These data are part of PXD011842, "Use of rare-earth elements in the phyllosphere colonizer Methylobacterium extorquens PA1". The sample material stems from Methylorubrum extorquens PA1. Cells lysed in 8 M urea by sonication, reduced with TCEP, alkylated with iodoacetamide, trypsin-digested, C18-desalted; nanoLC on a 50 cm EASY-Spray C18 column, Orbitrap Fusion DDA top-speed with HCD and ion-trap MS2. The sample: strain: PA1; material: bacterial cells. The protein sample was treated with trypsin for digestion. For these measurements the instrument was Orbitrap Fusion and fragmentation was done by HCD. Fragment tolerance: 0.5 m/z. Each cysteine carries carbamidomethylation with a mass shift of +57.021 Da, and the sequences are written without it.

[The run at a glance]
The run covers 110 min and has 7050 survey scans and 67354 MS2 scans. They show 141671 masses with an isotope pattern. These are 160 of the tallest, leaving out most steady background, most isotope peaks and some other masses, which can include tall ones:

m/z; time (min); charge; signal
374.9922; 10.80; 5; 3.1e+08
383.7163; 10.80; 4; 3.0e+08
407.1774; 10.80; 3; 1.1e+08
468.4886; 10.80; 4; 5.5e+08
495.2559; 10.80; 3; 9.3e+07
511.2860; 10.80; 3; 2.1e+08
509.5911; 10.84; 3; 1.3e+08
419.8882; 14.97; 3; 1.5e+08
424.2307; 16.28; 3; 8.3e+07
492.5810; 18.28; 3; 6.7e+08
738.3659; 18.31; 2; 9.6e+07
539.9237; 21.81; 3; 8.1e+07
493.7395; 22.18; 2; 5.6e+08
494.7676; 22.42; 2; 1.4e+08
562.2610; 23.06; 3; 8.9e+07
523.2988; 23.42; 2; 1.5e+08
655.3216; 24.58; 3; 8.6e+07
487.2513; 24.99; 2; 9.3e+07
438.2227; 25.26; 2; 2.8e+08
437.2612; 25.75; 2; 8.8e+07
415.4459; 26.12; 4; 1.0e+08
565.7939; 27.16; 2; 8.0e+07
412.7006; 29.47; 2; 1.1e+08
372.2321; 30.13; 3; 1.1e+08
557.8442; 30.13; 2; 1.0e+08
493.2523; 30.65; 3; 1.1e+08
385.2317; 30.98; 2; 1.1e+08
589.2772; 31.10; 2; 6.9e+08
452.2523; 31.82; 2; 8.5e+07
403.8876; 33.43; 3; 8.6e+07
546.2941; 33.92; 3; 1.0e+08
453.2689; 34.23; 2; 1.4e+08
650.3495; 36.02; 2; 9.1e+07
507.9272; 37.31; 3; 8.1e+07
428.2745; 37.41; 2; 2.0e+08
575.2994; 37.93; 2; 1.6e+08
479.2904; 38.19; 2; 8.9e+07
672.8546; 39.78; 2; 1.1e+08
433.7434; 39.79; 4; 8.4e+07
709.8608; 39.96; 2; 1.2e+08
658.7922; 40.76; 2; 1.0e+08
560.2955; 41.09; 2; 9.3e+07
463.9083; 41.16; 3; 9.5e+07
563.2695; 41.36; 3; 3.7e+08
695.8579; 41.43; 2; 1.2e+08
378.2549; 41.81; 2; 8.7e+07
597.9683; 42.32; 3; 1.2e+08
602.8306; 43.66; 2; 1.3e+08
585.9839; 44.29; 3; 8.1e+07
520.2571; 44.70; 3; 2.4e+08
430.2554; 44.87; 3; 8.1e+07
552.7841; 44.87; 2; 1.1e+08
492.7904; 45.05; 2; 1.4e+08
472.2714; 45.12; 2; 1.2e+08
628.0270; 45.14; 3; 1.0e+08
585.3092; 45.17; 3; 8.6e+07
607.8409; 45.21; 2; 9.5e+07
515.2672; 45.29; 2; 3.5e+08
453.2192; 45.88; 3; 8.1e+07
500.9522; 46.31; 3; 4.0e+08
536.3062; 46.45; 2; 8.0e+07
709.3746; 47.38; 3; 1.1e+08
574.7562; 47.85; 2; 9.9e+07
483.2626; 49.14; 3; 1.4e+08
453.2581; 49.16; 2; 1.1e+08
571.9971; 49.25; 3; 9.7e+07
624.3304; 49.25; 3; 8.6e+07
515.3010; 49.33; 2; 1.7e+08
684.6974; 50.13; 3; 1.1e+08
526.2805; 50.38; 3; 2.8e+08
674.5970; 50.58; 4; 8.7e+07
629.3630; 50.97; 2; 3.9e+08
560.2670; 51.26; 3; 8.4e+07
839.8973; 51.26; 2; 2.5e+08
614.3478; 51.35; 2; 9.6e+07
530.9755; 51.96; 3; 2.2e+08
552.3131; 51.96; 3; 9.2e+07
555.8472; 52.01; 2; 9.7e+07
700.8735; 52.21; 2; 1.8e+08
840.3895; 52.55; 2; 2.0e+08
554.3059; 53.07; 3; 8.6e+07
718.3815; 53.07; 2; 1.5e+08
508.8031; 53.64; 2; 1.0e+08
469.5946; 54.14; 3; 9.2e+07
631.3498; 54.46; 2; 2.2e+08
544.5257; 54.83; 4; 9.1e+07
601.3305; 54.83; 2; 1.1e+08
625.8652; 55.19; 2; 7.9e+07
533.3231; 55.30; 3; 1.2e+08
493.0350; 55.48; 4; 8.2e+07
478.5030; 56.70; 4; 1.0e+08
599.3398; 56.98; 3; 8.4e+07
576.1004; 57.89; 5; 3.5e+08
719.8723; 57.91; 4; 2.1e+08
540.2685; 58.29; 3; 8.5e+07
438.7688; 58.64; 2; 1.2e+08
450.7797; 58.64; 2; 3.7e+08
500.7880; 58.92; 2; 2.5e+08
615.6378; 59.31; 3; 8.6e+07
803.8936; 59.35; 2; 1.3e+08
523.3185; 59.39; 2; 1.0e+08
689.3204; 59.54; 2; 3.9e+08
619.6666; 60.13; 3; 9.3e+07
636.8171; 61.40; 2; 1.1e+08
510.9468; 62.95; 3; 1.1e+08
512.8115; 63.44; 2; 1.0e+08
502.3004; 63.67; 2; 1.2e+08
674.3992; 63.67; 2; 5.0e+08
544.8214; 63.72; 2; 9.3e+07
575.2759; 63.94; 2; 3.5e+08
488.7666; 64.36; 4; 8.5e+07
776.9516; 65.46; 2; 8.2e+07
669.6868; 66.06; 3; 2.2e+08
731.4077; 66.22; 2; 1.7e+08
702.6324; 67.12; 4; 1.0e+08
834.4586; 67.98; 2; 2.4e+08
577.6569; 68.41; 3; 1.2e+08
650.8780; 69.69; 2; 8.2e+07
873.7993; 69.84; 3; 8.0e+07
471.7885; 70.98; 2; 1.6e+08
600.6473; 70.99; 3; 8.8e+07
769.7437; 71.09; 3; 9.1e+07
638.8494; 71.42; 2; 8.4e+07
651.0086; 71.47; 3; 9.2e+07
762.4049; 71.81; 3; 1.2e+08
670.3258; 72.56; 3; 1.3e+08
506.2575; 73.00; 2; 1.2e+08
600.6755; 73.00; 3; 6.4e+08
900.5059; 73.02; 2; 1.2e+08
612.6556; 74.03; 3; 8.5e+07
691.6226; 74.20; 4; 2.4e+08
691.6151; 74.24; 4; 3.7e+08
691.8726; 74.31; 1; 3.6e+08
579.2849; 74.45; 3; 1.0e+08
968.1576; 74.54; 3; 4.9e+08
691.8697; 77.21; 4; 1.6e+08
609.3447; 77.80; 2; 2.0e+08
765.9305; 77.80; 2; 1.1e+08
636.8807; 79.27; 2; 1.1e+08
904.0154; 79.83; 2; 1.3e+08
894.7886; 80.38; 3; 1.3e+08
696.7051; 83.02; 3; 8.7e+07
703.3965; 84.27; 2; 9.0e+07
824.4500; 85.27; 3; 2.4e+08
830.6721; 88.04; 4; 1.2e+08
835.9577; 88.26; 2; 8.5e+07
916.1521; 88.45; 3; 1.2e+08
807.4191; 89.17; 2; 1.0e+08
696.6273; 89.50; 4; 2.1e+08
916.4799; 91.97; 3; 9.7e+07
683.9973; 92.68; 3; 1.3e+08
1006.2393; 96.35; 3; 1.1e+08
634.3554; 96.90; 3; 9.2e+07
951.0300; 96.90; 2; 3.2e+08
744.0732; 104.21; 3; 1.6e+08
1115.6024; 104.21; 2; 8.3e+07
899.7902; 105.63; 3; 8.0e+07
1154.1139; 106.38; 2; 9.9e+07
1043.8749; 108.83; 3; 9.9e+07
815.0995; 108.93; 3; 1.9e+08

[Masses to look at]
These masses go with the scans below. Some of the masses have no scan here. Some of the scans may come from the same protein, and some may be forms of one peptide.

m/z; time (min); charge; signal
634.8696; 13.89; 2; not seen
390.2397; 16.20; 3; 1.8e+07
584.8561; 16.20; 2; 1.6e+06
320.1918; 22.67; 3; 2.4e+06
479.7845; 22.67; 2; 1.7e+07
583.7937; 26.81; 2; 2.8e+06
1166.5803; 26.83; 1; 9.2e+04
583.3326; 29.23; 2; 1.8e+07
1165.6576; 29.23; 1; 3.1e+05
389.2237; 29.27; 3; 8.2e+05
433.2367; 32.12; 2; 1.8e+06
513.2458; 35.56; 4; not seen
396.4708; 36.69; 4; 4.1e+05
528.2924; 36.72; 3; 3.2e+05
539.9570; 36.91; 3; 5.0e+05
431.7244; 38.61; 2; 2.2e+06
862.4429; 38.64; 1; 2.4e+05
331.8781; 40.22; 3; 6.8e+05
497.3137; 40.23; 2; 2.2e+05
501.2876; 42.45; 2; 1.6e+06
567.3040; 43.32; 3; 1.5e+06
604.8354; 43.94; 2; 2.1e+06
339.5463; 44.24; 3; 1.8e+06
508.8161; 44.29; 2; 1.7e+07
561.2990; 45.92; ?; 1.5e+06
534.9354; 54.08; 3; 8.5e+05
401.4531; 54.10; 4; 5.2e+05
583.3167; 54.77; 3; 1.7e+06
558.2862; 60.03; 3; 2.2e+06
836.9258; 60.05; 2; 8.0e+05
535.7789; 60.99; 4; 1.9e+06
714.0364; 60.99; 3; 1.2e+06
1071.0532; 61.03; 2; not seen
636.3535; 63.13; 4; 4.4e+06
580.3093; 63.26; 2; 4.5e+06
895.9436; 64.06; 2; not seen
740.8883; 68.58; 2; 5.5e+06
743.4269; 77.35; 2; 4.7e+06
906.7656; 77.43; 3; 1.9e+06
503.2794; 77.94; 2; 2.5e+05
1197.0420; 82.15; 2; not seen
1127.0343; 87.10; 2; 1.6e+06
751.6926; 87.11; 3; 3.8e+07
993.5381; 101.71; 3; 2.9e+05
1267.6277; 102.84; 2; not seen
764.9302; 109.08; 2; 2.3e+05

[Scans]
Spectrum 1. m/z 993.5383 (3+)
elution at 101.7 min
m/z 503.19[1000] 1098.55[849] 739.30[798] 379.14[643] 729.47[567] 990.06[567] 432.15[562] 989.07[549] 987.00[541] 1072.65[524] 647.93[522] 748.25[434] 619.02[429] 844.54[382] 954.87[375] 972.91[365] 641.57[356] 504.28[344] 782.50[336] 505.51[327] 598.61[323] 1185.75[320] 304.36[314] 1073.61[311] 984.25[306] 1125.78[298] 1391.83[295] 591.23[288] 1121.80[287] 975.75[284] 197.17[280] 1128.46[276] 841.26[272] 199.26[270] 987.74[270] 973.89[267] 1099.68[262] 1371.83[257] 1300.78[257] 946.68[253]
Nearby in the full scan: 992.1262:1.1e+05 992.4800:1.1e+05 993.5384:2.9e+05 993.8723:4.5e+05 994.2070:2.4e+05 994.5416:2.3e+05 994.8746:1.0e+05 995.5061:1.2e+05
Peak identities: {"304.36": "y2+ +ER", "432.15": "y3+ +Q", "503.19": "y4+ +A", "729.47": "y6+ +LI", "844.54": "y7+ +D", "1072.65": "y9+ +DL", "1185.75": "y10+ +I", "1300.78": "y11+ +D", "1371.83": "y12+ +A", "1098.55": "b10+", "598.61": "b11++ +P", "647.93": "b12++ +V", "748.25": "b14++ +VT", "1125.78": "b21++", "987.74": "precursor-H2O+++", "504.28": "y4+ iso1", "1073.61": "y9+ iso1", "1099.68": "b10+ iso1"}
Best match: LAEGQRFPQAPVVTLADIDLDLIAQER, probability 99%
Protein: Glutamine-dependent NAD(+) synthetase (nadE, A0AAX3WF61, Methylorubrum extorquens)

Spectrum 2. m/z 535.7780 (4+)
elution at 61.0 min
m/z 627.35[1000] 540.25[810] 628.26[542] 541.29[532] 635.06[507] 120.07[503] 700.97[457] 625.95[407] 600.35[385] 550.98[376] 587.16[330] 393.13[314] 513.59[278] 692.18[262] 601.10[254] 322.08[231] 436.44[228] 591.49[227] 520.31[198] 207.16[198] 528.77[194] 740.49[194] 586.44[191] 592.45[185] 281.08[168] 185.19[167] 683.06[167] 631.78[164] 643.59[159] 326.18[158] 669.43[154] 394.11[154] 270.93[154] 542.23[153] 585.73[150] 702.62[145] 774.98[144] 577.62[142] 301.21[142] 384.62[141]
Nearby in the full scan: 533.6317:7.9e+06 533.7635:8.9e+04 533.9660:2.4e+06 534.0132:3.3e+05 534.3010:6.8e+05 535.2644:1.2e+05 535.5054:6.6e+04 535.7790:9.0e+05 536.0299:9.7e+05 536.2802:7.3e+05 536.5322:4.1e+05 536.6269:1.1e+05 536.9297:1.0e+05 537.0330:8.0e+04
Peak identities: {"322.08": "y2+ +FR", "393.13": "y3+ +A", "540.25": "y4+ +F", "627.35": "y5+ +S", "740.49": "y6+ +L", "550.98": "b11++", "600.35": "b12++ +V", "700.97": "b14++ +SN", "326.18": "b3-H2O+", "591.49": "b12-H2O++", "635.06": "b13-H2O++", "120.07": "Imm-F", "628.26": "y5+ iso1"}
Best match: ETLPHAHISGGVSNLSFAFR, probability 99%
Protein: Methionine synthase (Mchl_1882, B7KV74, Methylorubrum extorquens)

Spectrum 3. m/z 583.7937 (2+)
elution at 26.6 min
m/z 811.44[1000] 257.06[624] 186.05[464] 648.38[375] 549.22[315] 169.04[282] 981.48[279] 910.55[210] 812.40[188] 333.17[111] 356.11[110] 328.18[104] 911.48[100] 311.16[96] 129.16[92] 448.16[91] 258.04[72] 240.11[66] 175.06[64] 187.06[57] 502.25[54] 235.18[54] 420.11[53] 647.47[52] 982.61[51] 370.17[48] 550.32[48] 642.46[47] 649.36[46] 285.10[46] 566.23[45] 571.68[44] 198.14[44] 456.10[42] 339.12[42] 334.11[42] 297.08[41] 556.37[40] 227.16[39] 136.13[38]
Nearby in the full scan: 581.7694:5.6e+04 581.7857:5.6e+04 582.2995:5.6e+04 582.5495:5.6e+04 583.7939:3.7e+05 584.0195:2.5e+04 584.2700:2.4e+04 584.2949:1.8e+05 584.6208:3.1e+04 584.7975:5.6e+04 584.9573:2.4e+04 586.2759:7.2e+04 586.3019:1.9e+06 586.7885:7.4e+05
Peak identities: {"175.06": "y1+ +R", "333.17": "y3+ +AS", "448.16": "y4+ +D", "549.22": "y5+ +T", "648.38": "y6+ +V", "811.44": "y7+ +Y", "910.55": "y8+ +V", "981.48": "y9+ +A", "186.05": "b2+ +GQ", "257.06": "b3+ +A", "356.11": "b4+ +V", "169.04": "b2-NH3+", "240.11": "b3-NH3+", "339.12": "b4-NH3+", "502.25": "b5-NH3+", "328.18": "a4+", "136.13": "Imm-Y", "550.32": "y5+ iso1", "649.36": "y6+ iso1", "812.40": "y7+ iso1", "911.48": "y8+ iso1", "982.61": "y9+ iso1"}
Best match: GQAVYVTDASR, probability 99%
Protein: Methionine synthase (Mchl_1882, B7KV74, Methylorubrum extorquens)

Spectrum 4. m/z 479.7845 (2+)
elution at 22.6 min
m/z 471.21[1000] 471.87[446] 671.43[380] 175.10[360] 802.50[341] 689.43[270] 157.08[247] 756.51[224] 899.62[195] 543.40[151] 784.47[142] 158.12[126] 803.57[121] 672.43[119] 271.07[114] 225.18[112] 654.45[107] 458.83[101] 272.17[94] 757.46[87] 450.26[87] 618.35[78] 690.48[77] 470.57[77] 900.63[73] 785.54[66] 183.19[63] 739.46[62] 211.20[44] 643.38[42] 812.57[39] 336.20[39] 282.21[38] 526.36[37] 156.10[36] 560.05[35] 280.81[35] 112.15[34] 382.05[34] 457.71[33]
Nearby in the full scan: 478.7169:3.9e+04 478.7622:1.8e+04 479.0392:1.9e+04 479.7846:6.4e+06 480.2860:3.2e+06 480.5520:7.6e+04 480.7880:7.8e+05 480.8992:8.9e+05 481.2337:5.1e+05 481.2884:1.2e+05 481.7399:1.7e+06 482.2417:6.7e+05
Peak identities: {"175.10": "y1+ +R", "618.35": "y5+", "689.43": "y6+ +A", "802.50": "y7+ +L", "543.40": "b5+", "671.43": "b6+ +Q", "784.47": "b7+ +I", "157.08": "y1-H2O+", "526.36": "b5-NH3+", "654.45": "b6-NH3+", "643.38": "a6+", "756.51": "a7+", "471.21": "precursor-H2O++", "672.43": "b6+ iso1", "690.48": "y6+ iso1", "803.57": "y7+ iso1"}
Best match: RLAMAQIR, probability 99%
Protein: Large ribosomal subunit protein bL17 (rplQ, A9W4R4, Methylorubrum extorquens)

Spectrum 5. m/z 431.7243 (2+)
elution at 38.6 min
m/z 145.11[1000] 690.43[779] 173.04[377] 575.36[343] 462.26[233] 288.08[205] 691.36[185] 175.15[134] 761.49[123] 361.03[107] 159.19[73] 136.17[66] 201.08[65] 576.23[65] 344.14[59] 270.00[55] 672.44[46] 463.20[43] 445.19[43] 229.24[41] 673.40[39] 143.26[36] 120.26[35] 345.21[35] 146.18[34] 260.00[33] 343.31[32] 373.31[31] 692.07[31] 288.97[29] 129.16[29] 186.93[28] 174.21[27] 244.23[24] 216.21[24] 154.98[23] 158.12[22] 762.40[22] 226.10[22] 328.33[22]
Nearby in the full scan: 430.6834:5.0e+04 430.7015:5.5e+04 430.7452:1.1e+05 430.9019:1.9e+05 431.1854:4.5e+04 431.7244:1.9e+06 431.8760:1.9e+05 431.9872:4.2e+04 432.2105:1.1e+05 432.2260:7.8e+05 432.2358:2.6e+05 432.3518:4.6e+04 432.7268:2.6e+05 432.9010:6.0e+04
Peak identities: {"175.15": "y1+ +R", "361.03": "y2+ +W", "462.26": "y3+ +T", "575.36": "y4+ +L", "690.43": "y5+ +D", "761.49": "y6+ +A", "173.04": "b2+ +TA", "288.08": "b3+ +D", "158.12": "y1-NH3+", "344.14": "y2-NH3+", "445.19": "y3-NH3+", "672.44": "y5-H2O+", "154.98": "b2-H2O+", "270.00": "b3-H2O+", "145.11": "a2+", "260.00": "a3+", "159.19": "Imm-W", "463.20": "y3+ iso1", "576.23": "y4+ iso1", "691.36": "y5+ iso1", "762.40": "y6+ iso1"}
Best match: TADLTWR, probability 99%
Protein: Methionine synthase (Mchl_1882, B7KV74, Methylorubrum extorquens)

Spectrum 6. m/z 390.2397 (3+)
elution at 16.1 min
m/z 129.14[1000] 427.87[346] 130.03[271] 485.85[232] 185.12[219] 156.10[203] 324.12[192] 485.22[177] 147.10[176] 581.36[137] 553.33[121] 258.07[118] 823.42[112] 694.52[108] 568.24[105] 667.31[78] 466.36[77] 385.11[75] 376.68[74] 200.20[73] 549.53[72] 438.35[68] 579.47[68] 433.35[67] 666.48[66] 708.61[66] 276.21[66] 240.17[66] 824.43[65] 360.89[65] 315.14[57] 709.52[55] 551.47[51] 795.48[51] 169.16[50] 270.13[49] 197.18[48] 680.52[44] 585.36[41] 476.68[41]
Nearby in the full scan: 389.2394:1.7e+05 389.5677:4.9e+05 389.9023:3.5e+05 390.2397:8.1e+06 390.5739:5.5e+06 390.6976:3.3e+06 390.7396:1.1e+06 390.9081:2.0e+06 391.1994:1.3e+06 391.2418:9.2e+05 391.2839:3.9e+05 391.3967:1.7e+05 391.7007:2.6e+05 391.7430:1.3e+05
Peak identities: {"147.10": "y1+ +K", "276.21": "y2+ +E", "585.36": "y5+ +PVI", "427.87": "y7++ +LR", "485.22": "y8++ +D", "324.12": "y8+++", "549.53": "y9++ +K", "200.20": "b2+ +AK", "315.14": "b3+ +D", "129.14": "y1-H2O+", "258.07": "y2-H2O+", "568.24": "y5-NH3+"}
Best match: AKDLRPVIEK, probability 99%
Protein: Large ribosomal subunit protein bL17 (rplQ, A9W4R4, Methylorubrum extorquens)

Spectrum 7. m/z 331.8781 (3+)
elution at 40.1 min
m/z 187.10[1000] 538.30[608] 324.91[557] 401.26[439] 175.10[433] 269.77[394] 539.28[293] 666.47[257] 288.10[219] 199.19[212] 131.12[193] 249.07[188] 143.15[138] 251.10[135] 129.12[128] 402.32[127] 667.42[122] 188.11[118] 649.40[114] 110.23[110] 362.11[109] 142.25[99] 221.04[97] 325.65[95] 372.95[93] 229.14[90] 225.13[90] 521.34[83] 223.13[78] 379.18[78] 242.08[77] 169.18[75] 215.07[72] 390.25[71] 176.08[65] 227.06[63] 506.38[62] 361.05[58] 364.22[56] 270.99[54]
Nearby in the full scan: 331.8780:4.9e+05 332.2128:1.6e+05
Peak identities: {"175.10": "y1+ +R", "288.10": "y2+ +I", "401.26": "y3+ +L", "538.30": "y4+ +H", "269.77": "y4++", "666.47": "y5+ +Q", "223.13": "y5+++", "390.25": "y6++ +I", "215.07": "b2+ +TL", "229.14": "b4++ +IQ", "521.34": "y4-NH3+", "649.40": "y5-NH3+", "187.10": "a2+", "402.32": "y3+ iso1", "539.28": "y4+ iso1", "667.42": "y5+ iso1"}
Best match: TLIQHLIR, probability 99%
Protein: Glutamine-dependent NAD(+) synthetase (nadE, A0AAX3WF61, Methylorubrum extorquens)

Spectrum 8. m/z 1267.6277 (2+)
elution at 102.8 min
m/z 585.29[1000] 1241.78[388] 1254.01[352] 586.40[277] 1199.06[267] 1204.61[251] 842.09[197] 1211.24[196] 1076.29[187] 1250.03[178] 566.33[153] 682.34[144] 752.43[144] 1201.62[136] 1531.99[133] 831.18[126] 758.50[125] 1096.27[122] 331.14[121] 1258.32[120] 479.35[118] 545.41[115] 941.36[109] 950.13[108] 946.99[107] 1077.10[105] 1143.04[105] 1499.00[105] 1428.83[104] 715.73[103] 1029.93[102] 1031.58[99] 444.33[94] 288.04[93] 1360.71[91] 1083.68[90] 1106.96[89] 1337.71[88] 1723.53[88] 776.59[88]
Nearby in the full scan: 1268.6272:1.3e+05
Peak identities: {"288.04": "y2+ +LR", "585.29": "y5+ +PAE", "1204.61": "y10+", "1428.83": "b15+", "1258.32": "precursor-H2O++", "586.40": "y5+ iso1"}
Best match: AGMDMGIVNAGQLAVYDEIPAELR via the M+1 peak, probability 55%; alternatively other, probability 45%
Protein: Methionine synthase (Mchl_1882, B7KV74, Methylorubrum extorquens), if the peptide is right

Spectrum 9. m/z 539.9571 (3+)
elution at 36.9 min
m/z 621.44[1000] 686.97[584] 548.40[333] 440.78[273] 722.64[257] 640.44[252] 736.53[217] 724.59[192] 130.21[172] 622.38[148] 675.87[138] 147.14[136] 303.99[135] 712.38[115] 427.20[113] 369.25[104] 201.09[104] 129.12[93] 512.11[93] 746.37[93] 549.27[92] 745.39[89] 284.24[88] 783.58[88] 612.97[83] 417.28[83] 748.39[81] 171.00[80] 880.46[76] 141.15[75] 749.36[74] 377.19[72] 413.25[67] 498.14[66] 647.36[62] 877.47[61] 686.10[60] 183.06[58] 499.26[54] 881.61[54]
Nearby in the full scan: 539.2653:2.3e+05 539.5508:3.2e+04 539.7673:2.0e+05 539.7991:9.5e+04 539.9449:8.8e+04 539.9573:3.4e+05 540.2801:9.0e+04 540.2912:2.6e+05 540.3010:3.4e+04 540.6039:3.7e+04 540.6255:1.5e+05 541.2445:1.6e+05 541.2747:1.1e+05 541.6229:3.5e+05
Peak identities: {"147.14": "y1+ +K", "377.19": "y3+ +MV", "171.00": "b3++ +RLA", "621.44": "b11++", "686.97": "b12++ +M", "736.53": "b13++ +V", "129.12": "a1+ or y1-H2O+"}
Best match: RLAMAQIRDADMVK, probability 90%
Protein: Large ribosomal subunit protein bL17 (rplQ, A9W4R4, Methylorubrum extorquens)

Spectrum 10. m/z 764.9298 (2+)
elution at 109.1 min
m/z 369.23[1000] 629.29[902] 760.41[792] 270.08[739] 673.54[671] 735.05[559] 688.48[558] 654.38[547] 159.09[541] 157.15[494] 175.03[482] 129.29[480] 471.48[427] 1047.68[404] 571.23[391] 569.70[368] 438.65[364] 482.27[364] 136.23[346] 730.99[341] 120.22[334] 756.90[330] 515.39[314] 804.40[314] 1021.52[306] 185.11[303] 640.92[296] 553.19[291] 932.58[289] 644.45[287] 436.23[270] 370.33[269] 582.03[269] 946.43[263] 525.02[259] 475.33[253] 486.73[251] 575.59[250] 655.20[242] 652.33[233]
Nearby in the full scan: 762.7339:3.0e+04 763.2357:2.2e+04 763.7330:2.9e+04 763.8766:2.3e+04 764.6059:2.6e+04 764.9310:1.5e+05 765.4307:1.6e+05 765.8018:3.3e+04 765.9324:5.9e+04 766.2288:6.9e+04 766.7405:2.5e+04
Peak identities: {"175.03": "y1+ +R", "515.39": "y4+ +VIQ", "673.54": "y6+ +GT", "804.40": "y7+ +M", "932.58": "y9+ +GA", "1047.68": "y10+ +D", "157.15": "b1+ +[+43.0058]-I", "270.08": "b2+ +L", "369.23": "b3+ +V", "482.27": "b4+ +L", "654.38": "b6+ +DG", "370.33": "b3+ iso1", "655.20": "b6+ iso1"}
Best match: [+43.0058]-ILVLDGAMGTVIQR, probability 90%
Protein: Methionine synthase (Mchl_1882, B7KV74, Methylorubrum extorquens)

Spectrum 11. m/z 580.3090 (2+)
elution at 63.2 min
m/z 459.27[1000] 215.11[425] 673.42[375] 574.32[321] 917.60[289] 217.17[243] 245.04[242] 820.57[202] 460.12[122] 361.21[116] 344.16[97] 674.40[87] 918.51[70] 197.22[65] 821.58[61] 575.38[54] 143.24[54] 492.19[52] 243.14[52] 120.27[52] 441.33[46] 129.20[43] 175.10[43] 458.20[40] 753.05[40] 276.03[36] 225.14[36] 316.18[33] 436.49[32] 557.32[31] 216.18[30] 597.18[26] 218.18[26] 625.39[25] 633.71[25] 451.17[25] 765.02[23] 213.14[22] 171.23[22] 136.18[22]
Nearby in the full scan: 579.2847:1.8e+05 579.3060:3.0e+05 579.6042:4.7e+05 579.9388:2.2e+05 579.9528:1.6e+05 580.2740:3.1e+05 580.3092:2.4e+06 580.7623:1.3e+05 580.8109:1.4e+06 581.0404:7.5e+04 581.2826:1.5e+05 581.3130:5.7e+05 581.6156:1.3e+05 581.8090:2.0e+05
Peak identities: {"175.10": "y1+ +R", "361.21": "y3+ +GE", "574.32": "y5+ +NV", "673.42": "y6+ +V", "820.57": "y7+ +F", "917.60": "y8+ +P", "243.14": "b2+ +EI", "344.16": "y3-NH3+", "557.32": "y5-NH3+", "225.14": "b2-H2O+", "215.11": "a2+", "459.27": "y8++ or a4+", "575.38": "y5+ iso1", "674.40": "y6+ iso1", "821.58": "y7+ iso1", "918.51": "y8+ iso1"}
Best match: EIPFVNVGER, probability 99%
Protein: Methionine synthase (Mchl_1882, B7KV74, Methylorubrum extorquens)

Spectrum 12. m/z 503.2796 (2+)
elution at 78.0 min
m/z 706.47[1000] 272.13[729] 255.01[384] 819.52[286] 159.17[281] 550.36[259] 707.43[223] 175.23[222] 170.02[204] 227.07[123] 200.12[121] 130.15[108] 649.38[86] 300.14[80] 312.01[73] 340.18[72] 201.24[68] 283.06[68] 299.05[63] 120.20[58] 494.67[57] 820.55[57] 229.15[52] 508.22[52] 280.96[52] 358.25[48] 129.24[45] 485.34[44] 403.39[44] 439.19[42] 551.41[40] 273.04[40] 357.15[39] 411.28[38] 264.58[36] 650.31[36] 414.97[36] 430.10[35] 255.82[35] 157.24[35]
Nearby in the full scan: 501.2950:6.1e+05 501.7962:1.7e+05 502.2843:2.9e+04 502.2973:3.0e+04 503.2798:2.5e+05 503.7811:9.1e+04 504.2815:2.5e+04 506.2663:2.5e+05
Peak identities: {"175.23": "y1+ +R", "403.39": "y3+ +LD", "550.36": "y4+ +F", "649.38": "y5+ +V", "706.47": "y6+ +G", "819.52": "y7+ +L", "300.14": "b2+ +WL", "357.15": "b3+ +G", "157.24": "y1-H2O+", "340.18": "b3-NH3+", "272.13": "a2+", "120.20": "Imm-F", "551.41": "y4+ iso1", "650.31": "y5+ iso1", "707.43": "y6+ iso1", "820.55": "y7+ iso1"}
Best match: WLGVFLDR, probability 99%
Protein: Glutamine-dependent NAD(+) synthetase (nadE, A0AAX3WF61, Methylorubrum extorquens)

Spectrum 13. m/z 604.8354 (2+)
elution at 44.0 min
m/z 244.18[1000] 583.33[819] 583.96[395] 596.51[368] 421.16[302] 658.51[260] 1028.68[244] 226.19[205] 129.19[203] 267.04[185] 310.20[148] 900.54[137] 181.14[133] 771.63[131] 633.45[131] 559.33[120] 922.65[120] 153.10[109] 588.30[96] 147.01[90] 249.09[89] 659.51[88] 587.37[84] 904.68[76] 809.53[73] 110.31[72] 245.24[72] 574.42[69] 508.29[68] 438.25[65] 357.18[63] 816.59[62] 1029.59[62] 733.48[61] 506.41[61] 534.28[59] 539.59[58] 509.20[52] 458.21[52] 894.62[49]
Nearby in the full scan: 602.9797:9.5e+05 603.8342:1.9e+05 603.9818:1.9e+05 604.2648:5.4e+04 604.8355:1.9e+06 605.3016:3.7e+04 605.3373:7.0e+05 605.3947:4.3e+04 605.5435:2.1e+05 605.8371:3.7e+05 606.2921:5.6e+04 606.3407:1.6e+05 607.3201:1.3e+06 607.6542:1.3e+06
Peak identities: {"244.18": "y2+ +PK", "357.18": "y3+ +L", "559.33": "y5+ +TT", "658.51": "y6+ +V", "771.63": "y7+ +I", "1028.68": "y9+ +EQ", "181.14": "b1+ +[+43.0058]-H", "310.20": "b2+ +E", "438.25": "b3+ +Q", "129.19": "y1-H2O+", "226.19": "y2-H2O+", "421.16": "b3-NH3+", "534.28": "b4-NH3+", "633.45": "b5-NH3+", "733.48": "b6-H2O+", "153.10": "a1+", "110.31": "Imm-H", "659.51": "y6+ iso1", "1029.59": "y9+ iso1"}
Best match: [+43.0058]-HEQIVTTLPK, probability 90%
Protein: Large ribosomal subunit protein bL17 (rplQ, A9W4R4, Methylorubrum extorquens)

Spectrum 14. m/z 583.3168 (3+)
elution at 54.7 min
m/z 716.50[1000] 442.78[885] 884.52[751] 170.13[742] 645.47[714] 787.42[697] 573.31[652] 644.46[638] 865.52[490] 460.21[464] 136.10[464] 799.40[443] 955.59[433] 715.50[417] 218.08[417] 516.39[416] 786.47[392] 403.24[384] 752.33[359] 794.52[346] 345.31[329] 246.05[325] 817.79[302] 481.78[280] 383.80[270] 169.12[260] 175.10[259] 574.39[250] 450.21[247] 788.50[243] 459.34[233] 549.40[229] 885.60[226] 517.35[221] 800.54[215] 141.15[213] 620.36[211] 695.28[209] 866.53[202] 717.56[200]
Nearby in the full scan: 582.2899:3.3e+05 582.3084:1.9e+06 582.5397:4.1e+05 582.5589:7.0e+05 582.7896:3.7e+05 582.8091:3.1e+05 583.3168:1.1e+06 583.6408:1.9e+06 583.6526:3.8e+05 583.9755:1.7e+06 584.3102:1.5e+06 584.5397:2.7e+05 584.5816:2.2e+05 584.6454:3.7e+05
Peak identities: {"175.10": "y1+ +R", "246.05": "y2+ +A", "345.31": "y3+ +V", "460.21": "y4+ +D", "573.31": "y5+ +L", "644.46": "y6+ +A", "715.50": "y7+ +A", "786.47": "y8+ +A", "799.40": "b7+", "481.78": "b8++ +Y", "752.33": "b14++", "787.42": "b15++ +A", "136.10": "Imm-Y", "574.39": "y5+ iso1", "800.54": "b7+ iso1"}
Best match: KLITNNDYAAALDVAR, probability 99%
Protein: Methionine synthase (Mchl_1882, B7KV74, Methylorubrum extorquens)

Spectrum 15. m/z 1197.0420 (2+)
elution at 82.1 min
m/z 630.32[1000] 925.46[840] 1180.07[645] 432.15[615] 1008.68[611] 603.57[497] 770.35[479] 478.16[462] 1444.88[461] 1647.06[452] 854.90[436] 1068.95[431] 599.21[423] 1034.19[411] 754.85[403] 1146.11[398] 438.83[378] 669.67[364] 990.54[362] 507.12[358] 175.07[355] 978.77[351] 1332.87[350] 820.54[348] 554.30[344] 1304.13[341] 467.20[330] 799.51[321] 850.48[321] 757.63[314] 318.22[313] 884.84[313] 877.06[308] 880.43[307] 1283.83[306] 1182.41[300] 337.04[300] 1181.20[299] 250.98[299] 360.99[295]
Peak identities: {"175.07": "y1+ +R", "467.20": "y3+ +YE", "554.30": "y4+ +S", "669.67": "y5+ +D", "925.46": "y8+ +GQA", "1182.41": "y10+ +EQ", "1444.88": "y12+ +FD", "1647.06": "y14+ +MA", "250.98": "b2+ +SY", "360.99": "b4-H2O+"}
Best match: SYGAAVVVMAFDEQGQADSYER, probability 90%
Protein: Methionine synthase (Mchl_1882, B7KV74, Methylorubrum extorquens)

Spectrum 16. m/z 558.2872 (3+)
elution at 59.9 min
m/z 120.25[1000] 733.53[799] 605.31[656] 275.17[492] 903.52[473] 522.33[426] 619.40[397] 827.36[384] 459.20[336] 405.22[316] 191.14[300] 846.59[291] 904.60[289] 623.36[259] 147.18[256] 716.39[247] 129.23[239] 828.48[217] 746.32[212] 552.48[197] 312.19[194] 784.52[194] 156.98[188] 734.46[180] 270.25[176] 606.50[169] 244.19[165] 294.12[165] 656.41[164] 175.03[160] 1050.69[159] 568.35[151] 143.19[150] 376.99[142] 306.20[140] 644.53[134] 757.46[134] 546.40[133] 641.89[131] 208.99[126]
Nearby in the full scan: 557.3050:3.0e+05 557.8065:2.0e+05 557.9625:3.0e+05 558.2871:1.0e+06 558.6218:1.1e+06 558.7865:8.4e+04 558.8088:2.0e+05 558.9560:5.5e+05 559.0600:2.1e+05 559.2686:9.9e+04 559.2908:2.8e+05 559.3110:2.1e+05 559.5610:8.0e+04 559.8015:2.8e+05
Peak identities: {"147.18": "y1+ +K", "275.17": "y3+ +GA", "459.20": "y5+ +AL", "619.40": "y6+ +C", "733.53": "y7+ +N", "846.59": "y8+ +L", "903.52": "y9+ +G", "1050.69": "y10+ +F", "312.19": "b3+ +HSS", "522.33": "b5+ +PL", "623.36": "b6+ +T", "827.36": "b8+ +FG", "294.12": "b3-H2O+", "605.31": "b6-H2O+", "405.22": "b8-H2O++", "552.48": "precursor-H2O+++", "120.25": "Imm-F", "606.50": "b6-H2O+ iso1", "734.46": "y7+ iso1", "828.48": "b8+ iso1", "904.60": "y9+ iso1"}
Best match: HSSPLTFGLNCALGAK, probability 99%
Protein: Methionine synthase (Mchl_1882, B7KV74, Methylorubrum extorquens)

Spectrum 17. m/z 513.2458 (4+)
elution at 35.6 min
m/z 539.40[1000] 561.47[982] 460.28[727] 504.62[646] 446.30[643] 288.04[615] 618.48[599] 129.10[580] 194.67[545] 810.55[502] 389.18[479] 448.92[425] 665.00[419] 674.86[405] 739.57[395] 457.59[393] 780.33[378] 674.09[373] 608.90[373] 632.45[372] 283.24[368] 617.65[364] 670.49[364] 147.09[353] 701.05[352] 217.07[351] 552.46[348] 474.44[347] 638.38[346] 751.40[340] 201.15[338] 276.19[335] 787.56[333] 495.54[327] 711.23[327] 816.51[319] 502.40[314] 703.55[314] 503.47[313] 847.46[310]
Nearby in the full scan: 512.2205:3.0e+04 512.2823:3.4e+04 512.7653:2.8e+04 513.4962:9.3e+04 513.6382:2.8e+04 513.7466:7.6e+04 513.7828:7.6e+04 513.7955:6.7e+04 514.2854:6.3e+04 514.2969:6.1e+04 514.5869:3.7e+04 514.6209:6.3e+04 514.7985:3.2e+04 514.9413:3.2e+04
Peak identities: {"288.04": "y2+ +LR", "389.18": "y3+ +T", "446.30": "y4+ +G", "632.45": "y6+ +AD", "703.55": "y7+ +A", "816.51": "y8+ +I", "670.49": "y13++", "711.23": "b8+", "617.65": "b13++", "561.47": "b12++ or y5+"}
Best match: GGHGEGSESADHLIAADGTLR, probability 99%
Protein: hydroxymethylpyrimidine kinase (thiD, A0A2N9AJC6, Methylorubrum extorquens)

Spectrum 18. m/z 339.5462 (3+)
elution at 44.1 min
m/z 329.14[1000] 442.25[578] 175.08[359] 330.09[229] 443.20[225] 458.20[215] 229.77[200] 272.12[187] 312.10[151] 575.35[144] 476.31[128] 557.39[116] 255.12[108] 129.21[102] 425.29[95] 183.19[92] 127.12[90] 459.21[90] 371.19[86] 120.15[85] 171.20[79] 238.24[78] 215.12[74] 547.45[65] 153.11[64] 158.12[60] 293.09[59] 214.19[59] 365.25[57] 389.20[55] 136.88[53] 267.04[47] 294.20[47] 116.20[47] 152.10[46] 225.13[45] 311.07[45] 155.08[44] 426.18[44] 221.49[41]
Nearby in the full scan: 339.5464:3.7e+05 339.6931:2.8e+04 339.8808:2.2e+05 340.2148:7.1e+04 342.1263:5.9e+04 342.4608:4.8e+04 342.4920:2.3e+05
Peak identities: {"175.08": "y1+ +R", "272.12": "y2+ +P", "329.14": "y3+ +G", "442.25": "y4+ +L", "389.20": "b3+ +KLF", "476.31": "b4+ +S", "575.35": "b5+ +V", "158.12": "y1-NH3+", "255.12": "y2-NH3+", "312.10": "y3-NH3+", "225.13": "b2-NH3+", "371.19": "b3-H2O+", "458.20": "b4-H2O+", "229.77": "b4-H2O++", "214.19": "a2+", "120.15": "Imm-F", "443.20": "y4+ iso1", "459.21": "b4-H2O+ iso1"}
Best match: KLFSVLGPR, probability 99%
Protein: Large ribosomal subunit protein bL17 (rplQ, A9W4R4, Methylorubrum extorquens)

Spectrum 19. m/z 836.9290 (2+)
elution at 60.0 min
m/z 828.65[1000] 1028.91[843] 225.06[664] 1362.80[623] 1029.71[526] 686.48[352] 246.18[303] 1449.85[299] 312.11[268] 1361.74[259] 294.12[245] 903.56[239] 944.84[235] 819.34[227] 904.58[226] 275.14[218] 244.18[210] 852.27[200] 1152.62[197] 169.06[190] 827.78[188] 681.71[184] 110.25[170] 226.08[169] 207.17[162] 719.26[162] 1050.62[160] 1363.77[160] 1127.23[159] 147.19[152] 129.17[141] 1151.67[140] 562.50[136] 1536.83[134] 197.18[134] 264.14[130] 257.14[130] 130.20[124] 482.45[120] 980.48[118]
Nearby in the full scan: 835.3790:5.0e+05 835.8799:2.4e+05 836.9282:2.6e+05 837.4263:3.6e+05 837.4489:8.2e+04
The same neutral mass as scan 16, in a different charge state and at about the same time. Shared peaks include scan 16's b3+, y1+, y3+, y9+ and y10+.
Peak identities: {"147.19": "y1+ +K", "275.14": "y3+ +GA", "903.56": "y9+", "1050.62": "y10+ +F", "1151.67": "y11+ +T", "1361.74": "y13+ +PL", "681.71": "y13++", "225.06": "b2+ +HS", "312.11": "b3+ +S", "129.17": "y1-H2O+", "257.14": "y3-H2O+", "207.17": "b2-H2O+", "294.12": "b3-H2O+", "197.18": "a2+", "827.78": "precursor-H2O++"}
Best match: HSSPLTFGLNCALGAK, probability 99%
Protein: Methionine synthase (Mchl_1882, B7KV74, Methylorubrum extorquens)

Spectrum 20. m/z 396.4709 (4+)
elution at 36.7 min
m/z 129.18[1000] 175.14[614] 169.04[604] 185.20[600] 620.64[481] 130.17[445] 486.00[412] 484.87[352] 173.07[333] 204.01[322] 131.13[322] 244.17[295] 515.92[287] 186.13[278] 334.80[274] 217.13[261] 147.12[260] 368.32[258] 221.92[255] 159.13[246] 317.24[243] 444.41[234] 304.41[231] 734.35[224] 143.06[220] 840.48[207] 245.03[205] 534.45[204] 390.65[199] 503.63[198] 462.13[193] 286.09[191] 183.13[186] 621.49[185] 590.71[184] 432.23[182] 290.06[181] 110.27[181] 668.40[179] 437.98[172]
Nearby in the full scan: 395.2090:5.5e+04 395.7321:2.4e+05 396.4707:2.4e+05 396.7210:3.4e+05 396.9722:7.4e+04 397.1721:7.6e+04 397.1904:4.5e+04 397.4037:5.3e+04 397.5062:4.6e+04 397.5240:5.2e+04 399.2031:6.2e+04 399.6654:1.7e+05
Peak identities: {"147.12": "y1+ +K", "204.01": "y2+ +G", "317.24": "y3+ +I", "159.13": "y3++", "432.23": "y4+ +D", "668.40": "y6+ +VH", "334.80": "y6++", "840.48": "y8+ +GD", "484.87": "y9++ +K", "534.45": "y10++ +V", "620.64": "y12++ +AT", "129.18": "y1-H2O+", "185.20": "a2+", "110.27": "Imm-H"}
Best match: VLMATVKGDVHDIGK, probability 99%
Protein: Methionine synthase (Mchl_1882, B7KV74, Methylorubrum extorquens)

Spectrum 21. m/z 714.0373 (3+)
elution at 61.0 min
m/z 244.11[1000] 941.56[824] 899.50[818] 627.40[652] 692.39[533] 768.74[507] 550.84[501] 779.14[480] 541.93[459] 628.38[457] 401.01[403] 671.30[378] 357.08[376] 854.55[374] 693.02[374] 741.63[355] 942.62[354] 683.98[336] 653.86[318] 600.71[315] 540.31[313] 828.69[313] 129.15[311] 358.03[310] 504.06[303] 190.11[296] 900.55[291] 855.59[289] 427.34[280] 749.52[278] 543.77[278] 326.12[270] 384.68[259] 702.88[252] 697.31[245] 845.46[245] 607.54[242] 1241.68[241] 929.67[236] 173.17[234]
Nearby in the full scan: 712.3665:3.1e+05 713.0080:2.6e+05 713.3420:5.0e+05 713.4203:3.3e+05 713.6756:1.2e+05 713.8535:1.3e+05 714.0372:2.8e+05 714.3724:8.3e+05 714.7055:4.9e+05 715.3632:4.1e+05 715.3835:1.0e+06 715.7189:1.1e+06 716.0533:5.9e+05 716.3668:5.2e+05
Same neutral mass as scan 2, in a different charge state and at about the same time. The peaks in common include scan 2's b11++, b12++, y4+ and y5+.
Peak identities: {"540.31": "y4+", "627.40": "y5+ +S", "854.55": "y7+ +NL", "941.56": "y8+ +S", "1241.68": "y12+", "671.30": "y19+++", "899.50": "b8+", "550.84": "b11++ +SGG", "600.71": "b12++ +V", "541.93": "b11-H2O++", "900.55": "b8+ iso1", "942.62": "y8+ iso1"}
Best match: ETLPHAHISGGVSNLSFAFR, probability 90%
Protein: Methionine synthase (Mchl_1882, B7KV74, Methylorubrum extorquens)

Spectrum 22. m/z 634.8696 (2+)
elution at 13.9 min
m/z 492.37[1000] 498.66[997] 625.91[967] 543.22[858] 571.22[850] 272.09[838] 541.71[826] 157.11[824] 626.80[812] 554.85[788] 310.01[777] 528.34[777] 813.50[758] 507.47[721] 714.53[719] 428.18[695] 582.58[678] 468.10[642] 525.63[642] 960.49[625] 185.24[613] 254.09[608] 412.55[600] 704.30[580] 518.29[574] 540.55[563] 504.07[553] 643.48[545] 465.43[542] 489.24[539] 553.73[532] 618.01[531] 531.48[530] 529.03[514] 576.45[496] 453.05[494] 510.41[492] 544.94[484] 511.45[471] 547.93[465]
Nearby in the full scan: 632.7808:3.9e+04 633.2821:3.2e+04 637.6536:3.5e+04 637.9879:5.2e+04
Peak identities: {"272.09": "y2+ +PR", "528.34": "y4+ +KK", "643.48": "y5+ +D", "714.53": "y6+ +A", "813.50": "y7+ +V", "507.47": "y9++ +EA", "185.24": "b2+ +AI", "254.09": "y2-H2O+", "510.41": "y4-H2O+", "157.11": "a2+ or y1-H2O+", "625.91": "precursor-H2O++"}
Best match: AIAEAVADKKPR, probability 99%
Protein: Methionine synthase (Mchl_1882, B7KV74, Methylorubrum extorquens)

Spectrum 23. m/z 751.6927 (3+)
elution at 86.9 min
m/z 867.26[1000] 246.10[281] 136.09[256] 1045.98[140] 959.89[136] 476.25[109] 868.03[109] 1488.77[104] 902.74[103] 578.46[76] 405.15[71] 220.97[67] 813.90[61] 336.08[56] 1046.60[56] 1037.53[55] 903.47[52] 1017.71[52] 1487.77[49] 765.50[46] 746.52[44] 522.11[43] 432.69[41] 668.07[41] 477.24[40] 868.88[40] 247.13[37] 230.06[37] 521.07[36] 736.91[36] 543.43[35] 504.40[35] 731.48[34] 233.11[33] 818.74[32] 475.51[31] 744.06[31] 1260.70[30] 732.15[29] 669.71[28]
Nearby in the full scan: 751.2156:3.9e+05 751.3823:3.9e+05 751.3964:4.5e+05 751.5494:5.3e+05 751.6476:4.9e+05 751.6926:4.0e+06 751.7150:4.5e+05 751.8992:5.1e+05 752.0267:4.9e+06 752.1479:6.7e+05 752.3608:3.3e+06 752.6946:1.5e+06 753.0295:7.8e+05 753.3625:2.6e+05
Peak identities: {"246.10": "y2+ +AR", "731.48": "y6+", "668.07": "y11++", "818.74": "y14++ +MAV", "867.26": "y15++ +P", "578.46": "y15+++", "902.74": "y16++ +A", "959.89": "y17++ +N", "1045.98": "y19++ +GD", "220.97": "b2+ +YG", "336.08": "b3+ +D", "521.07": "b5+ +NA", "1487.77": "y13-NH3+", "744.06": "y13-H2O++", "732.15": "b7-NH3+", "136.09": "Imm-Y"}
Best match: YGDNAPMAVIEFVDRDVDAR, probability 90%
Protein: Large ribosomal subunit protein bL17 (rplQ, A9W4R4, Methylorubrum extorquens)

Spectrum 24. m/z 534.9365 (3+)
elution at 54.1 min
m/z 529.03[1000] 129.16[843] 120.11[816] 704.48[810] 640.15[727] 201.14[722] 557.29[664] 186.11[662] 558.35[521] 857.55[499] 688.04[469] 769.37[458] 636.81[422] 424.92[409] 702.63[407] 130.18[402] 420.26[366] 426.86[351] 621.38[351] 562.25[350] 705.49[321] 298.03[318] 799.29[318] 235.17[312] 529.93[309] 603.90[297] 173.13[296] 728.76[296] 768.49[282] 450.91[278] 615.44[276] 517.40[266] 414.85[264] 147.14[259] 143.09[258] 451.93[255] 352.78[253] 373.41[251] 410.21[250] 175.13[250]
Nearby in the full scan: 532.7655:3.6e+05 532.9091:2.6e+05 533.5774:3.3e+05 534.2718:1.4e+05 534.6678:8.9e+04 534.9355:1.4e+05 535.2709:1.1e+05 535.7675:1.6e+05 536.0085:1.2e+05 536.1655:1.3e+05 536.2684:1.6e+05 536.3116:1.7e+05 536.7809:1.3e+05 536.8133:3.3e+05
Peak identities: {"147.14": "y1+ +K", "420.26": "y3+ +CI", "557.29": "y4+ +H", "704.48": "y5+ +F", "352.78": "y5++", "636.81": "y10++", "424.92": "y10+++", "201.14": "b2+ +EA", "235.17": "b4++ +MH", "129.16": "y1-H2O+", "173.13": "a2+", "529.03": "precursor-H2O+++", "120.11": "Imm-F", "705.49": "y5+ iso1"}
Best match: EAMHAVFLFHCIK, probability 99%
Protein: Methionine synthase (Mchl_1882, B7KV74, Methylorubrum extorquens)

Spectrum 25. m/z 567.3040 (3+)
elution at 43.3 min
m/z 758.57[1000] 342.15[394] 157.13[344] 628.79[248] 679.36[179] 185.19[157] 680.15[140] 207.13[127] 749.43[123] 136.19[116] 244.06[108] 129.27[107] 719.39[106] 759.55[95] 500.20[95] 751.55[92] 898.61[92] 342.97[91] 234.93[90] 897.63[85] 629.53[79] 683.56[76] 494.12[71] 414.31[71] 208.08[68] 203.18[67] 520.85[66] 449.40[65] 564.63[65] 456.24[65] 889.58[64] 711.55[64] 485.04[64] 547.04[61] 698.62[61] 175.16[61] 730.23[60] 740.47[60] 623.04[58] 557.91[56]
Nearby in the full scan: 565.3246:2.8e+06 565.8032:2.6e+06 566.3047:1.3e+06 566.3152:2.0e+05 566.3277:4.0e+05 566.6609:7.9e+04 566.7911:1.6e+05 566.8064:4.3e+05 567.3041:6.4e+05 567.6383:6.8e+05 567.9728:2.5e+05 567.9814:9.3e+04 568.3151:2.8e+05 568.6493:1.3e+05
Peak identities: {"175.16": "y1+ +R", "414.31": "y4+ +PAA", "683.56": "y6+ +IR", "456.24": "y8++ +ID", "520.85": "y9++ +E", "628.79": "y11++ +SE", "679.36": "y12++ +T", "730.23": "y13++ +T", "758.57": "y14++ +G", "185.19": "b2+ +AL", "749.43": "y14-H2O++", "157.13": "a2+ or y1-H2O+", "500.20": "b10-H2O++ or y14-H2O+++"}
Best match: ALGTTSEEIDIRPAAR, probability 99%
Protein: Glutamine-dependent NAD(+) synthetase (nadE, A0AAX3WF61, Methylorubrum extorquens)

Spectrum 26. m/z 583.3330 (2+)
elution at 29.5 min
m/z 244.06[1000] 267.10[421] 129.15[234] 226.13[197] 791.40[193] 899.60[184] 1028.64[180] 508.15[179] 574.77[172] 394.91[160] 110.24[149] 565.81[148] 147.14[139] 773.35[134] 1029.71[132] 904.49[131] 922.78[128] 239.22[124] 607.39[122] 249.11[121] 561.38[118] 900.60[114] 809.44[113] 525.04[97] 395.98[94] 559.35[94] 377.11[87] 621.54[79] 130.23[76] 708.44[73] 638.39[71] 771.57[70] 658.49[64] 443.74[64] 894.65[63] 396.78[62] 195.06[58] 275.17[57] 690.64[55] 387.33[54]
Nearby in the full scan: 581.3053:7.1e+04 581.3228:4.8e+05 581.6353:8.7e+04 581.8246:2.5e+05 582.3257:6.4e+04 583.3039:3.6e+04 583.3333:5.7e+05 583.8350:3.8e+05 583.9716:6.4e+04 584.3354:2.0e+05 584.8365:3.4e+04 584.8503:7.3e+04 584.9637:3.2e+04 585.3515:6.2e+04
Compared with scan 13, this peptide measures about 43.00 Da lighter. Recurring here: scan 13's y2+, y5+, y6+, y7+ and y9+. Moved by the same mass: that scan's b2+ to 267.10.
Peak identities: {"147.14": "y1+ +K", "244.06": "y2+ +P", "559.35": "y5+ +TTL", "658.49": "y6+ +V", "771.57": "y7+ +I", "899.60": "y8+ +Q", "1028.64": "y9+ +E", "267.10": "b2+ +HE", "508.15": "b4+ +QI", "607.39": "b5+ +V", "708.44": "b6+ +T", "809.44": "b7+ +T", "129.15": "y1-H2O+", "226.13": "y2-H2O+", "249.11": "b2-H2O+", "377.11": "b3-H2O+", "791.40": "b7-H2O+", "904.49": "b8-H2O+", "239.22": "a2+", "894.65": "a8+", "900.60": "y8+ iso1", "1029.71": "y9+ iso1"}
Best match: HEQIVTTLPK, probability 99%
Protein: Large ribosomal subunit protein bL17 (rplQ, A9W4R4, Methylorubrum extorquens)

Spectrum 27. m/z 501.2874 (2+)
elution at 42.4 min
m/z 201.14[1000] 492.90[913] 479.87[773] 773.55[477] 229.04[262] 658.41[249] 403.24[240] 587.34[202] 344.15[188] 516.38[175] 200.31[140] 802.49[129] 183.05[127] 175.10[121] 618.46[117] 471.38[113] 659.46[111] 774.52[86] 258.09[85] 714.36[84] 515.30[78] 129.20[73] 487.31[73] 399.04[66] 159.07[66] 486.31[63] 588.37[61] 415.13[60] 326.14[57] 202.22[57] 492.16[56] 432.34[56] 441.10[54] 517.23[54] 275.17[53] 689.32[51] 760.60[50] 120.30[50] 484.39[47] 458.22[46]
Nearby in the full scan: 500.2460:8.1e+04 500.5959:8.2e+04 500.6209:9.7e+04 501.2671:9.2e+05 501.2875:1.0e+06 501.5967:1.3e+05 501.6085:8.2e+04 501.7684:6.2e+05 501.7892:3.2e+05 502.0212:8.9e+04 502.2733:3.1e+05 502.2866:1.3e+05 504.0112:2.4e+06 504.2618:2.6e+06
Compared with scan 4, this peptide measures about 43.01 Da heavier. Shared peaks include that scan's y1+, y5+, y6+ and y7+. Moved by the same mass: that scan's b6+ to 714.36.
Peak identities: {"175.10": "y1+ +R", "618.46": "y5+", "689.32": "y6+ +A", "802.49": "y7+ +L", "515.30": "b4+", "714.36": "b6+ +AQ"}
Best match: [+43.0058]-RLAMAQIR, probability 85%; alternatively other, probability 15%
Protein: Large ribosomal subunit protein bL17 (rplQ, A9W4R4, Methylorubrum extorquens)

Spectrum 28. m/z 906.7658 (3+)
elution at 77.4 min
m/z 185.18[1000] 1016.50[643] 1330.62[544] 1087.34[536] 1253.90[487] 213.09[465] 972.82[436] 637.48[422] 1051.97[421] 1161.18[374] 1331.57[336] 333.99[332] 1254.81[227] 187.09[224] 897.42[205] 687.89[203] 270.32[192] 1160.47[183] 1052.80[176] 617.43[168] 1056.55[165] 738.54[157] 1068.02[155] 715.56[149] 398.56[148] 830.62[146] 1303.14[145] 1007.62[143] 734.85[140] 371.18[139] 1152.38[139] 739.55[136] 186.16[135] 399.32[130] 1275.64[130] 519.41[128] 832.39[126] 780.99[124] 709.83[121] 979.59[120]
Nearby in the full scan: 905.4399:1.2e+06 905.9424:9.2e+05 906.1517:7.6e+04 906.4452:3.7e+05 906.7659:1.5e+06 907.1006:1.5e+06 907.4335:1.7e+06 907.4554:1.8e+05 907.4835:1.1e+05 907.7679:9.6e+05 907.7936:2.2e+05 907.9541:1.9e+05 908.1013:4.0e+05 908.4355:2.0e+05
Peak identities: {"637.48": "y5+", "738.54": "y6+ +T", "1056.55": "y9+ +CGT", "1330.62": "y12+ +GGC", "715.56": "y13++ +V", "780.99": "y14++ +M", "972.82": "y18++", "1051.97": "y20++ +AS", "1087.34": "y21++ +A", "1160.47": "y22++ +F", "1253.90": "y24++ +GE", "1303.14": "y25++ +V", "213.09": "b2+ +LV", "270.32": "b3+ +G", "617.43": "b6+ +EFA", "185.18": "a2+", "832.39": "b9+ or b17++", "1331.57": "y12+ iso1"}
Best match: LVGEFAASGLVNMVGGCCGTTPDHIR, probability 99%
Protein: Methionine synthase (Mchl_1882, B7KV74, Methylorubrum extorquens)

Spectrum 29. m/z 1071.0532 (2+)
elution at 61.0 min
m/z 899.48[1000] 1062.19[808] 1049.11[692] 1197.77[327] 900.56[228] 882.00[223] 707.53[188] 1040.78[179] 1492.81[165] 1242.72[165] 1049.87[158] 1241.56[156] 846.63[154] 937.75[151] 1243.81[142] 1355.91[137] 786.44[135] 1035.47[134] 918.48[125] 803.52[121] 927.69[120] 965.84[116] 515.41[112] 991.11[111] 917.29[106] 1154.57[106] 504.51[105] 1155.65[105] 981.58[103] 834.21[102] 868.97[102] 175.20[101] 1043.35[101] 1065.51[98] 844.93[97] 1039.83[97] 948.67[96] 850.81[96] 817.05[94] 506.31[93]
Peak identities: {"175.20": "y1+ +R", "1040.78": "y9+", "1154.57": "y11+ +GG", "1241.56": "y12+ +S", "850.81": "y16++", "786.44": "b7+", "899.48": "b8+ +I", "1043.35": "b10+ +SG", "900.56": "b8+ iso1"}
Best match: ETLPHAHISGGVSNLSFAFR via the M+1 peak, probability 70%; alternatively other, probability 30%
Protein: Methionine synthase (Mchl_1882, B7KV74, Methylorubrum extorquens), if the peptide is right

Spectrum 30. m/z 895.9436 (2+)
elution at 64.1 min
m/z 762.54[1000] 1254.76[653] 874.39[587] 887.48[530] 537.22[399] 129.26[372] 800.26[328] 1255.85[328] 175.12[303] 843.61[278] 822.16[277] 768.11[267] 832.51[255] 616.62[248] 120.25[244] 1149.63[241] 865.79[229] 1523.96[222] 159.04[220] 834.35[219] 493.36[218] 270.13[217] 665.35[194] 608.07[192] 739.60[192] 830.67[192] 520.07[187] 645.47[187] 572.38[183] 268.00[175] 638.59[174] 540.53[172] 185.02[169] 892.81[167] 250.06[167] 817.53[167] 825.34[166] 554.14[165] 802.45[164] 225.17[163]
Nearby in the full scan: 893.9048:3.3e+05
Peak identities: {"175.12": "y1+ +R", "616.62": "y6+", "802.45": "y8+ +AD", "1254.76": "y13+", "1523.96": "y16+ +PGD", "762.54": "y16++", "268.00": "b2+ +[+43.0058]-SH", "537.22": "b5+ +PGD", "822.16": "y17-H2O++", "250.06": "b2-H2O+", "1255.85": "y13+ iso1"}
Best match: [+43.0058]-SHPGDPAANVADISGLAR, probability 40%; alternatively other, probability 60%
Protein: Glutamine-dependent NAD(+) synthetase (nadE, A0AAX3WF61, Methylorubrum extorquens), if the peptide is right

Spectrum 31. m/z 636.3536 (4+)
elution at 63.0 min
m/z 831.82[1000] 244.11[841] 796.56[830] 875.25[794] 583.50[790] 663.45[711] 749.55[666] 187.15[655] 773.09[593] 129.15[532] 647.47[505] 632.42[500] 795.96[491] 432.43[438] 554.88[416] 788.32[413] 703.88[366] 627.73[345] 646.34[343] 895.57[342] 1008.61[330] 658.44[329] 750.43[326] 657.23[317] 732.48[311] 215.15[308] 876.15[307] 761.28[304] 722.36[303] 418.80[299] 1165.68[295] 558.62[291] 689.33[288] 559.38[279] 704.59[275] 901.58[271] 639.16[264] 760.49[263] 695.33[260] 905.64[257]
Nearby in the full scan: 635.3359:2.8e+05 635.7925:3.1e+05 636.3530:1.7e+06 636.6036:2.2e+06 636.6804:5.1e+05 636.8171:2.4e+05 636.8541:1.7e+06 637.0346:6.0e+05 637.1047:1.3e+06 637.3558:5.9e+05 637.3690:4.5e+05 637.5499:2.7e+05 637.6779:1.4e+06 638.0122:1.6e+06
Peak identities: {"244.11": "y2+ +PK", "658.44": "y6+", "1165.68": "y10+", "583.50": "y10++", "647.47": "y11++ +K", "703.88": "y12++ +I", "760.49": "y13++ +L", "795.96": "y14++ +A", "831.82": "y15++ +A", "554.88": "y15+++", "875.25": "y16++ +S", "627.73": "y17+++ +M", "663.45": "b6+", "129.15": "y1-H2O+", "689.33": "b13++ or y19+++", "695.33": "y12-H2O++ or y12-NH3++"}
Best match: KAMFANMSAALIKHEQIVTTLPK, probability 99%
Protein: Large ribosomal subunit protein bL17 (rplQ, A9W4R4, Methylorubrum extorquens)

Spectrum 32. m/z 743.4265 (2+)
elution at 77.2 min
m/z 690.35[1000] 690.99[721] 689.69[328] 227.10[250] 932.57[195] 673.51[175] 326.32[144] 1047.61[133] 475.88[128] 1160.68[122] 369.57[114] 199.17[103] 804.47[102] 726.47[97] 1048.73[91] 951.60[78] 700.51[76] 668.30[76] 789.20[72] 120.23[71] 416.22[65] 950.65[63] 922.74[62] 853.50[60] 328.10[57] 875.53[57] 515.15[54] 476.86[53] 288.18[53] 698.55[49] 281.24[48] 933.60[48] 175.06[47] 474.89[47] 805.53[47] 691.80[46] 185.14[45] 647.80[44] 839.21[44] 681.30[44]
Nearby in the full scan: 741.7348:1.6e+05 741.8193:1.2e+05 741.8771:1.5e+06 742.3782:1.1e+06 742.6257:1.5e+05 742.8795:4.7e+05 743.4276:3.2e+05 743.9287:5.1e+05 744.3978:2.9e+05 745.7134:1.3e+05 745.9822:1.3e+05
Against scan 10, this peptide measures about 43.01 Da lighter. Shared peaks include that scan's y1+, y6+, y7+, y9+ and y10+. Moved by the same mass: scan 10's b2+ to 227.10, b3+ to 326.32.
Peak identities: {"175.06": "y1+ +R", "416.22": "y3+ +IQ", "673.51": "y6+ +GTV", "804.47": "y7+ +M", "875.53": "y8+ +A", "932.57": "y9+ +G", "1047.61": "y10+ +D", "1160.68": "y11+ +L", "227.10": "b2+ +IL", "326.32": "b3+ +V", "853.50": "b9-NH3+", "199.17": "a2+", "805.53": "y7+ iso1", "933.60": "y9+ iso1", "1048.73": "y10+ iso1"}
Best match: ILVLDGAMGTVIQR, probability 99%
Protein: Methionine synthase (Mchl_1882, B7KV74, Methylorubrum extorquens)

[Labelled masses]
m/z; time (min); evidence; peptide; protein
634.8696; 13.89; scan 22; AIAEAVADKKPR; Methionine synthase (B7KV74)
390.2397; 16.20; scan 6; AKDLRPVIEK; rplQ
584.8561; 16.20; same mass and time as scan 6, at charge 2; AKDLRPVIEK; rplQ
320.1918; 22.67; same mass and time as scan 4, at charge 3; RLAMAQIR; rplQ
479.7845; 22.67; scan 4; RLAMAQIR; rplQ
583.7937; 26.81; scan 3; GQAVYVTDASR; Methionine synthase (B7KV74)
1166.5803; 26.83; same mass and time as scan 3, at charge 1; GQAVYVTDASR; Methionine synthase (B7KV74)
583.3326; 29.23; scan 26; HEQIVTTLPK; rplQ
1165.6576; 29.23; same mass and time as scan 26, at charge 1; HEQIVTTLPK; rplQ
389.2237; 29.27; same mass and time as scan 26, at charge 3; HEQIVTTLPK; rplQ
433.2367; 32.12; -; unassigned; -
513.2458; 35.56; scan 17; GGHGEGSESADHLIAADGTLR; thiD
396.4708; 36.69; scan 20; VLMATVKGDVHDIGK; Methionine synthase (B7KV74)
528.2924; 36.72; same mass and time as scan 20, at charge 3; VLMATVKGDVHDIGK; Methionine synthase (B7KV74)
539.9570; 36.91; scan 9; RLAMAQIRDADMVK; rplQ
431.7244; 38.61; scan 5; TADLTWR; Methionine synthase (B7KV74)
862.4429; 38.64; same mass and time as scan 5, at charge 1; TADLTWR; Methionine synthase (B7KV74)
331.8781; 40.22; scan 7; TLIQHLIR; nadE
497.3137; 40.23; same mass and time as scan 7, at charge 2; TLIQHLIR; nadE
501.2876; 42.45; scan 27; [+43.0058]-RLAMAQIR; rplQ
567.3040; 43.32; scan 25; ALGTTSEEIDIRPAAR; nadE
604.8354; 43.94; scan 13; [+43.0058]-HEQIVTTLPK; rplQ
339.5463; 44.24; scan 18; KLFSVLGPR; rplQ
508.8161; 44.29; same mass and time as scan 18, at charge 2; KLFSVLGPR; rplQ
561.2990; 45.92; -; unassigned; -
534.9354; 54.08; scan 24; EAMHAVFLFHCIK; Methionine synthase (B7KV74)
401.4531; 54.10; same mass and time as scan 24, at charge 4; EAMHAVFLFHCIK; Methionine synthase (B7KV74)
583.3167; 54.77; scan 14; KLITNNDYAAALDVAR; Methionine synthase (B7KV74)
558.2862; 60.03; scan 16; HSSPLTFGLNCALGAK; Methionine synthase (B7KV74)
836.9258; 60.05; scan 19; HSSPLTFGLNCALGAK; Methionine synthase (B7KV74)
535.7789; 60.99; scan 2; ETLPHAHISGGVSNLSFAFR; Methionine synthase (B7KV74)
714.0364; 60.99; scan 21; ETLPHAHISGGVSNLSFAFR; Methionine synthase (B7KV74)
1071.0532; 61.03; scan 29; ETLPHAHISGGVSNLSFAFR via the M+1 peak (uncertain); Methionine synthase (B7KV74), if the peptide is right
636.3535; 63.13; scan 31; KAMFANMSAALIKHEQIVTTLPK; rplQ
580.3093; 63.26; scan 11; EIPFVNVGER; Methionine synthase (B7KV74)
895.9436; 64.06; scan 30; [+43.0058]-SHPGDPAANVADISGLAR (only a guess); nadE, if the peptide is right
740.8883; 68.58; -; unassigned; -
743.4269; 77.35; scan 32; ILVLDGAMGTVIQR; Methionine synthase (B7KV74)
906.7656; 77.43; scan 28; LVGEFAASGLVNMVGGCCGTTPDHIR; Methionine synthase (B7KV74)
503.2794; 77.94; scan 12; WLGVFLDR; nadE
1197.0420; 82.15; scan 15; SYGAAVVVMAFDEQGQADSYER; Methionine synthase (B7KV74)
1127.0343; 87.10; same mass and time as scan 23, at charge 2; YGDNAPMAVIEFVDRDVDAR; rplQ
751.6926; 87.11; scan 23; YGDNAPMAVIEFVDRDVDAR; rplQ
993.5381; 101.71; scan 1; LAEGQRFPQAPVVTLADIDLDLIAQER; nadE
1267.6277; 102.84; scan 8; AGMDMGIVNAGQLAVYDEIPAELR via the M+1 peak (uncertain); Methionine synthase (B7KV74), if the peptide is right
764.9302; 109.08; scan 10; [+43.0058]-ILVLDGAMGTVIQR; Methionine synthase (B7KV74)

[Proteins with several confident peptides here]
- Scans 1, 7, 12 and 25: 4 peptides of Glutamine-dependent NAD(+) synthetase (nadE, A0AAX3WF61, Methylorubrum extorquens). These scans cover residues 269-295, 428-443, 521-528 and 631-638 of its 690 residues. Scan 30 may belong here too.
- Scans 2, 3, 5, 10, 11, 14, 15, 16, 19, 20, 21, 22, 24, 28 and 32: 12 peptides of Methionine synthase (Mchl_1882, B7KV74, Methylorubrum extorquens). These scans cover residues 24-37, 244-259, 301-338, 360-369, 380-395, 482-503, 558-577, 584-596, 655-661, 761-775 and 865-875 of its 1250 residues. Scans 8 and 29 may belong here too.
- Scans 4, 6, 9, 13, 18, 23, 26, 27 and 31: 7 peptides of Large ribosomal subunit protein bL17 (rplQ, A9W4R4, Methylorubrum extorquens). These scans cover residues 18-50, 64-86 and 104-123 of its 138 residues.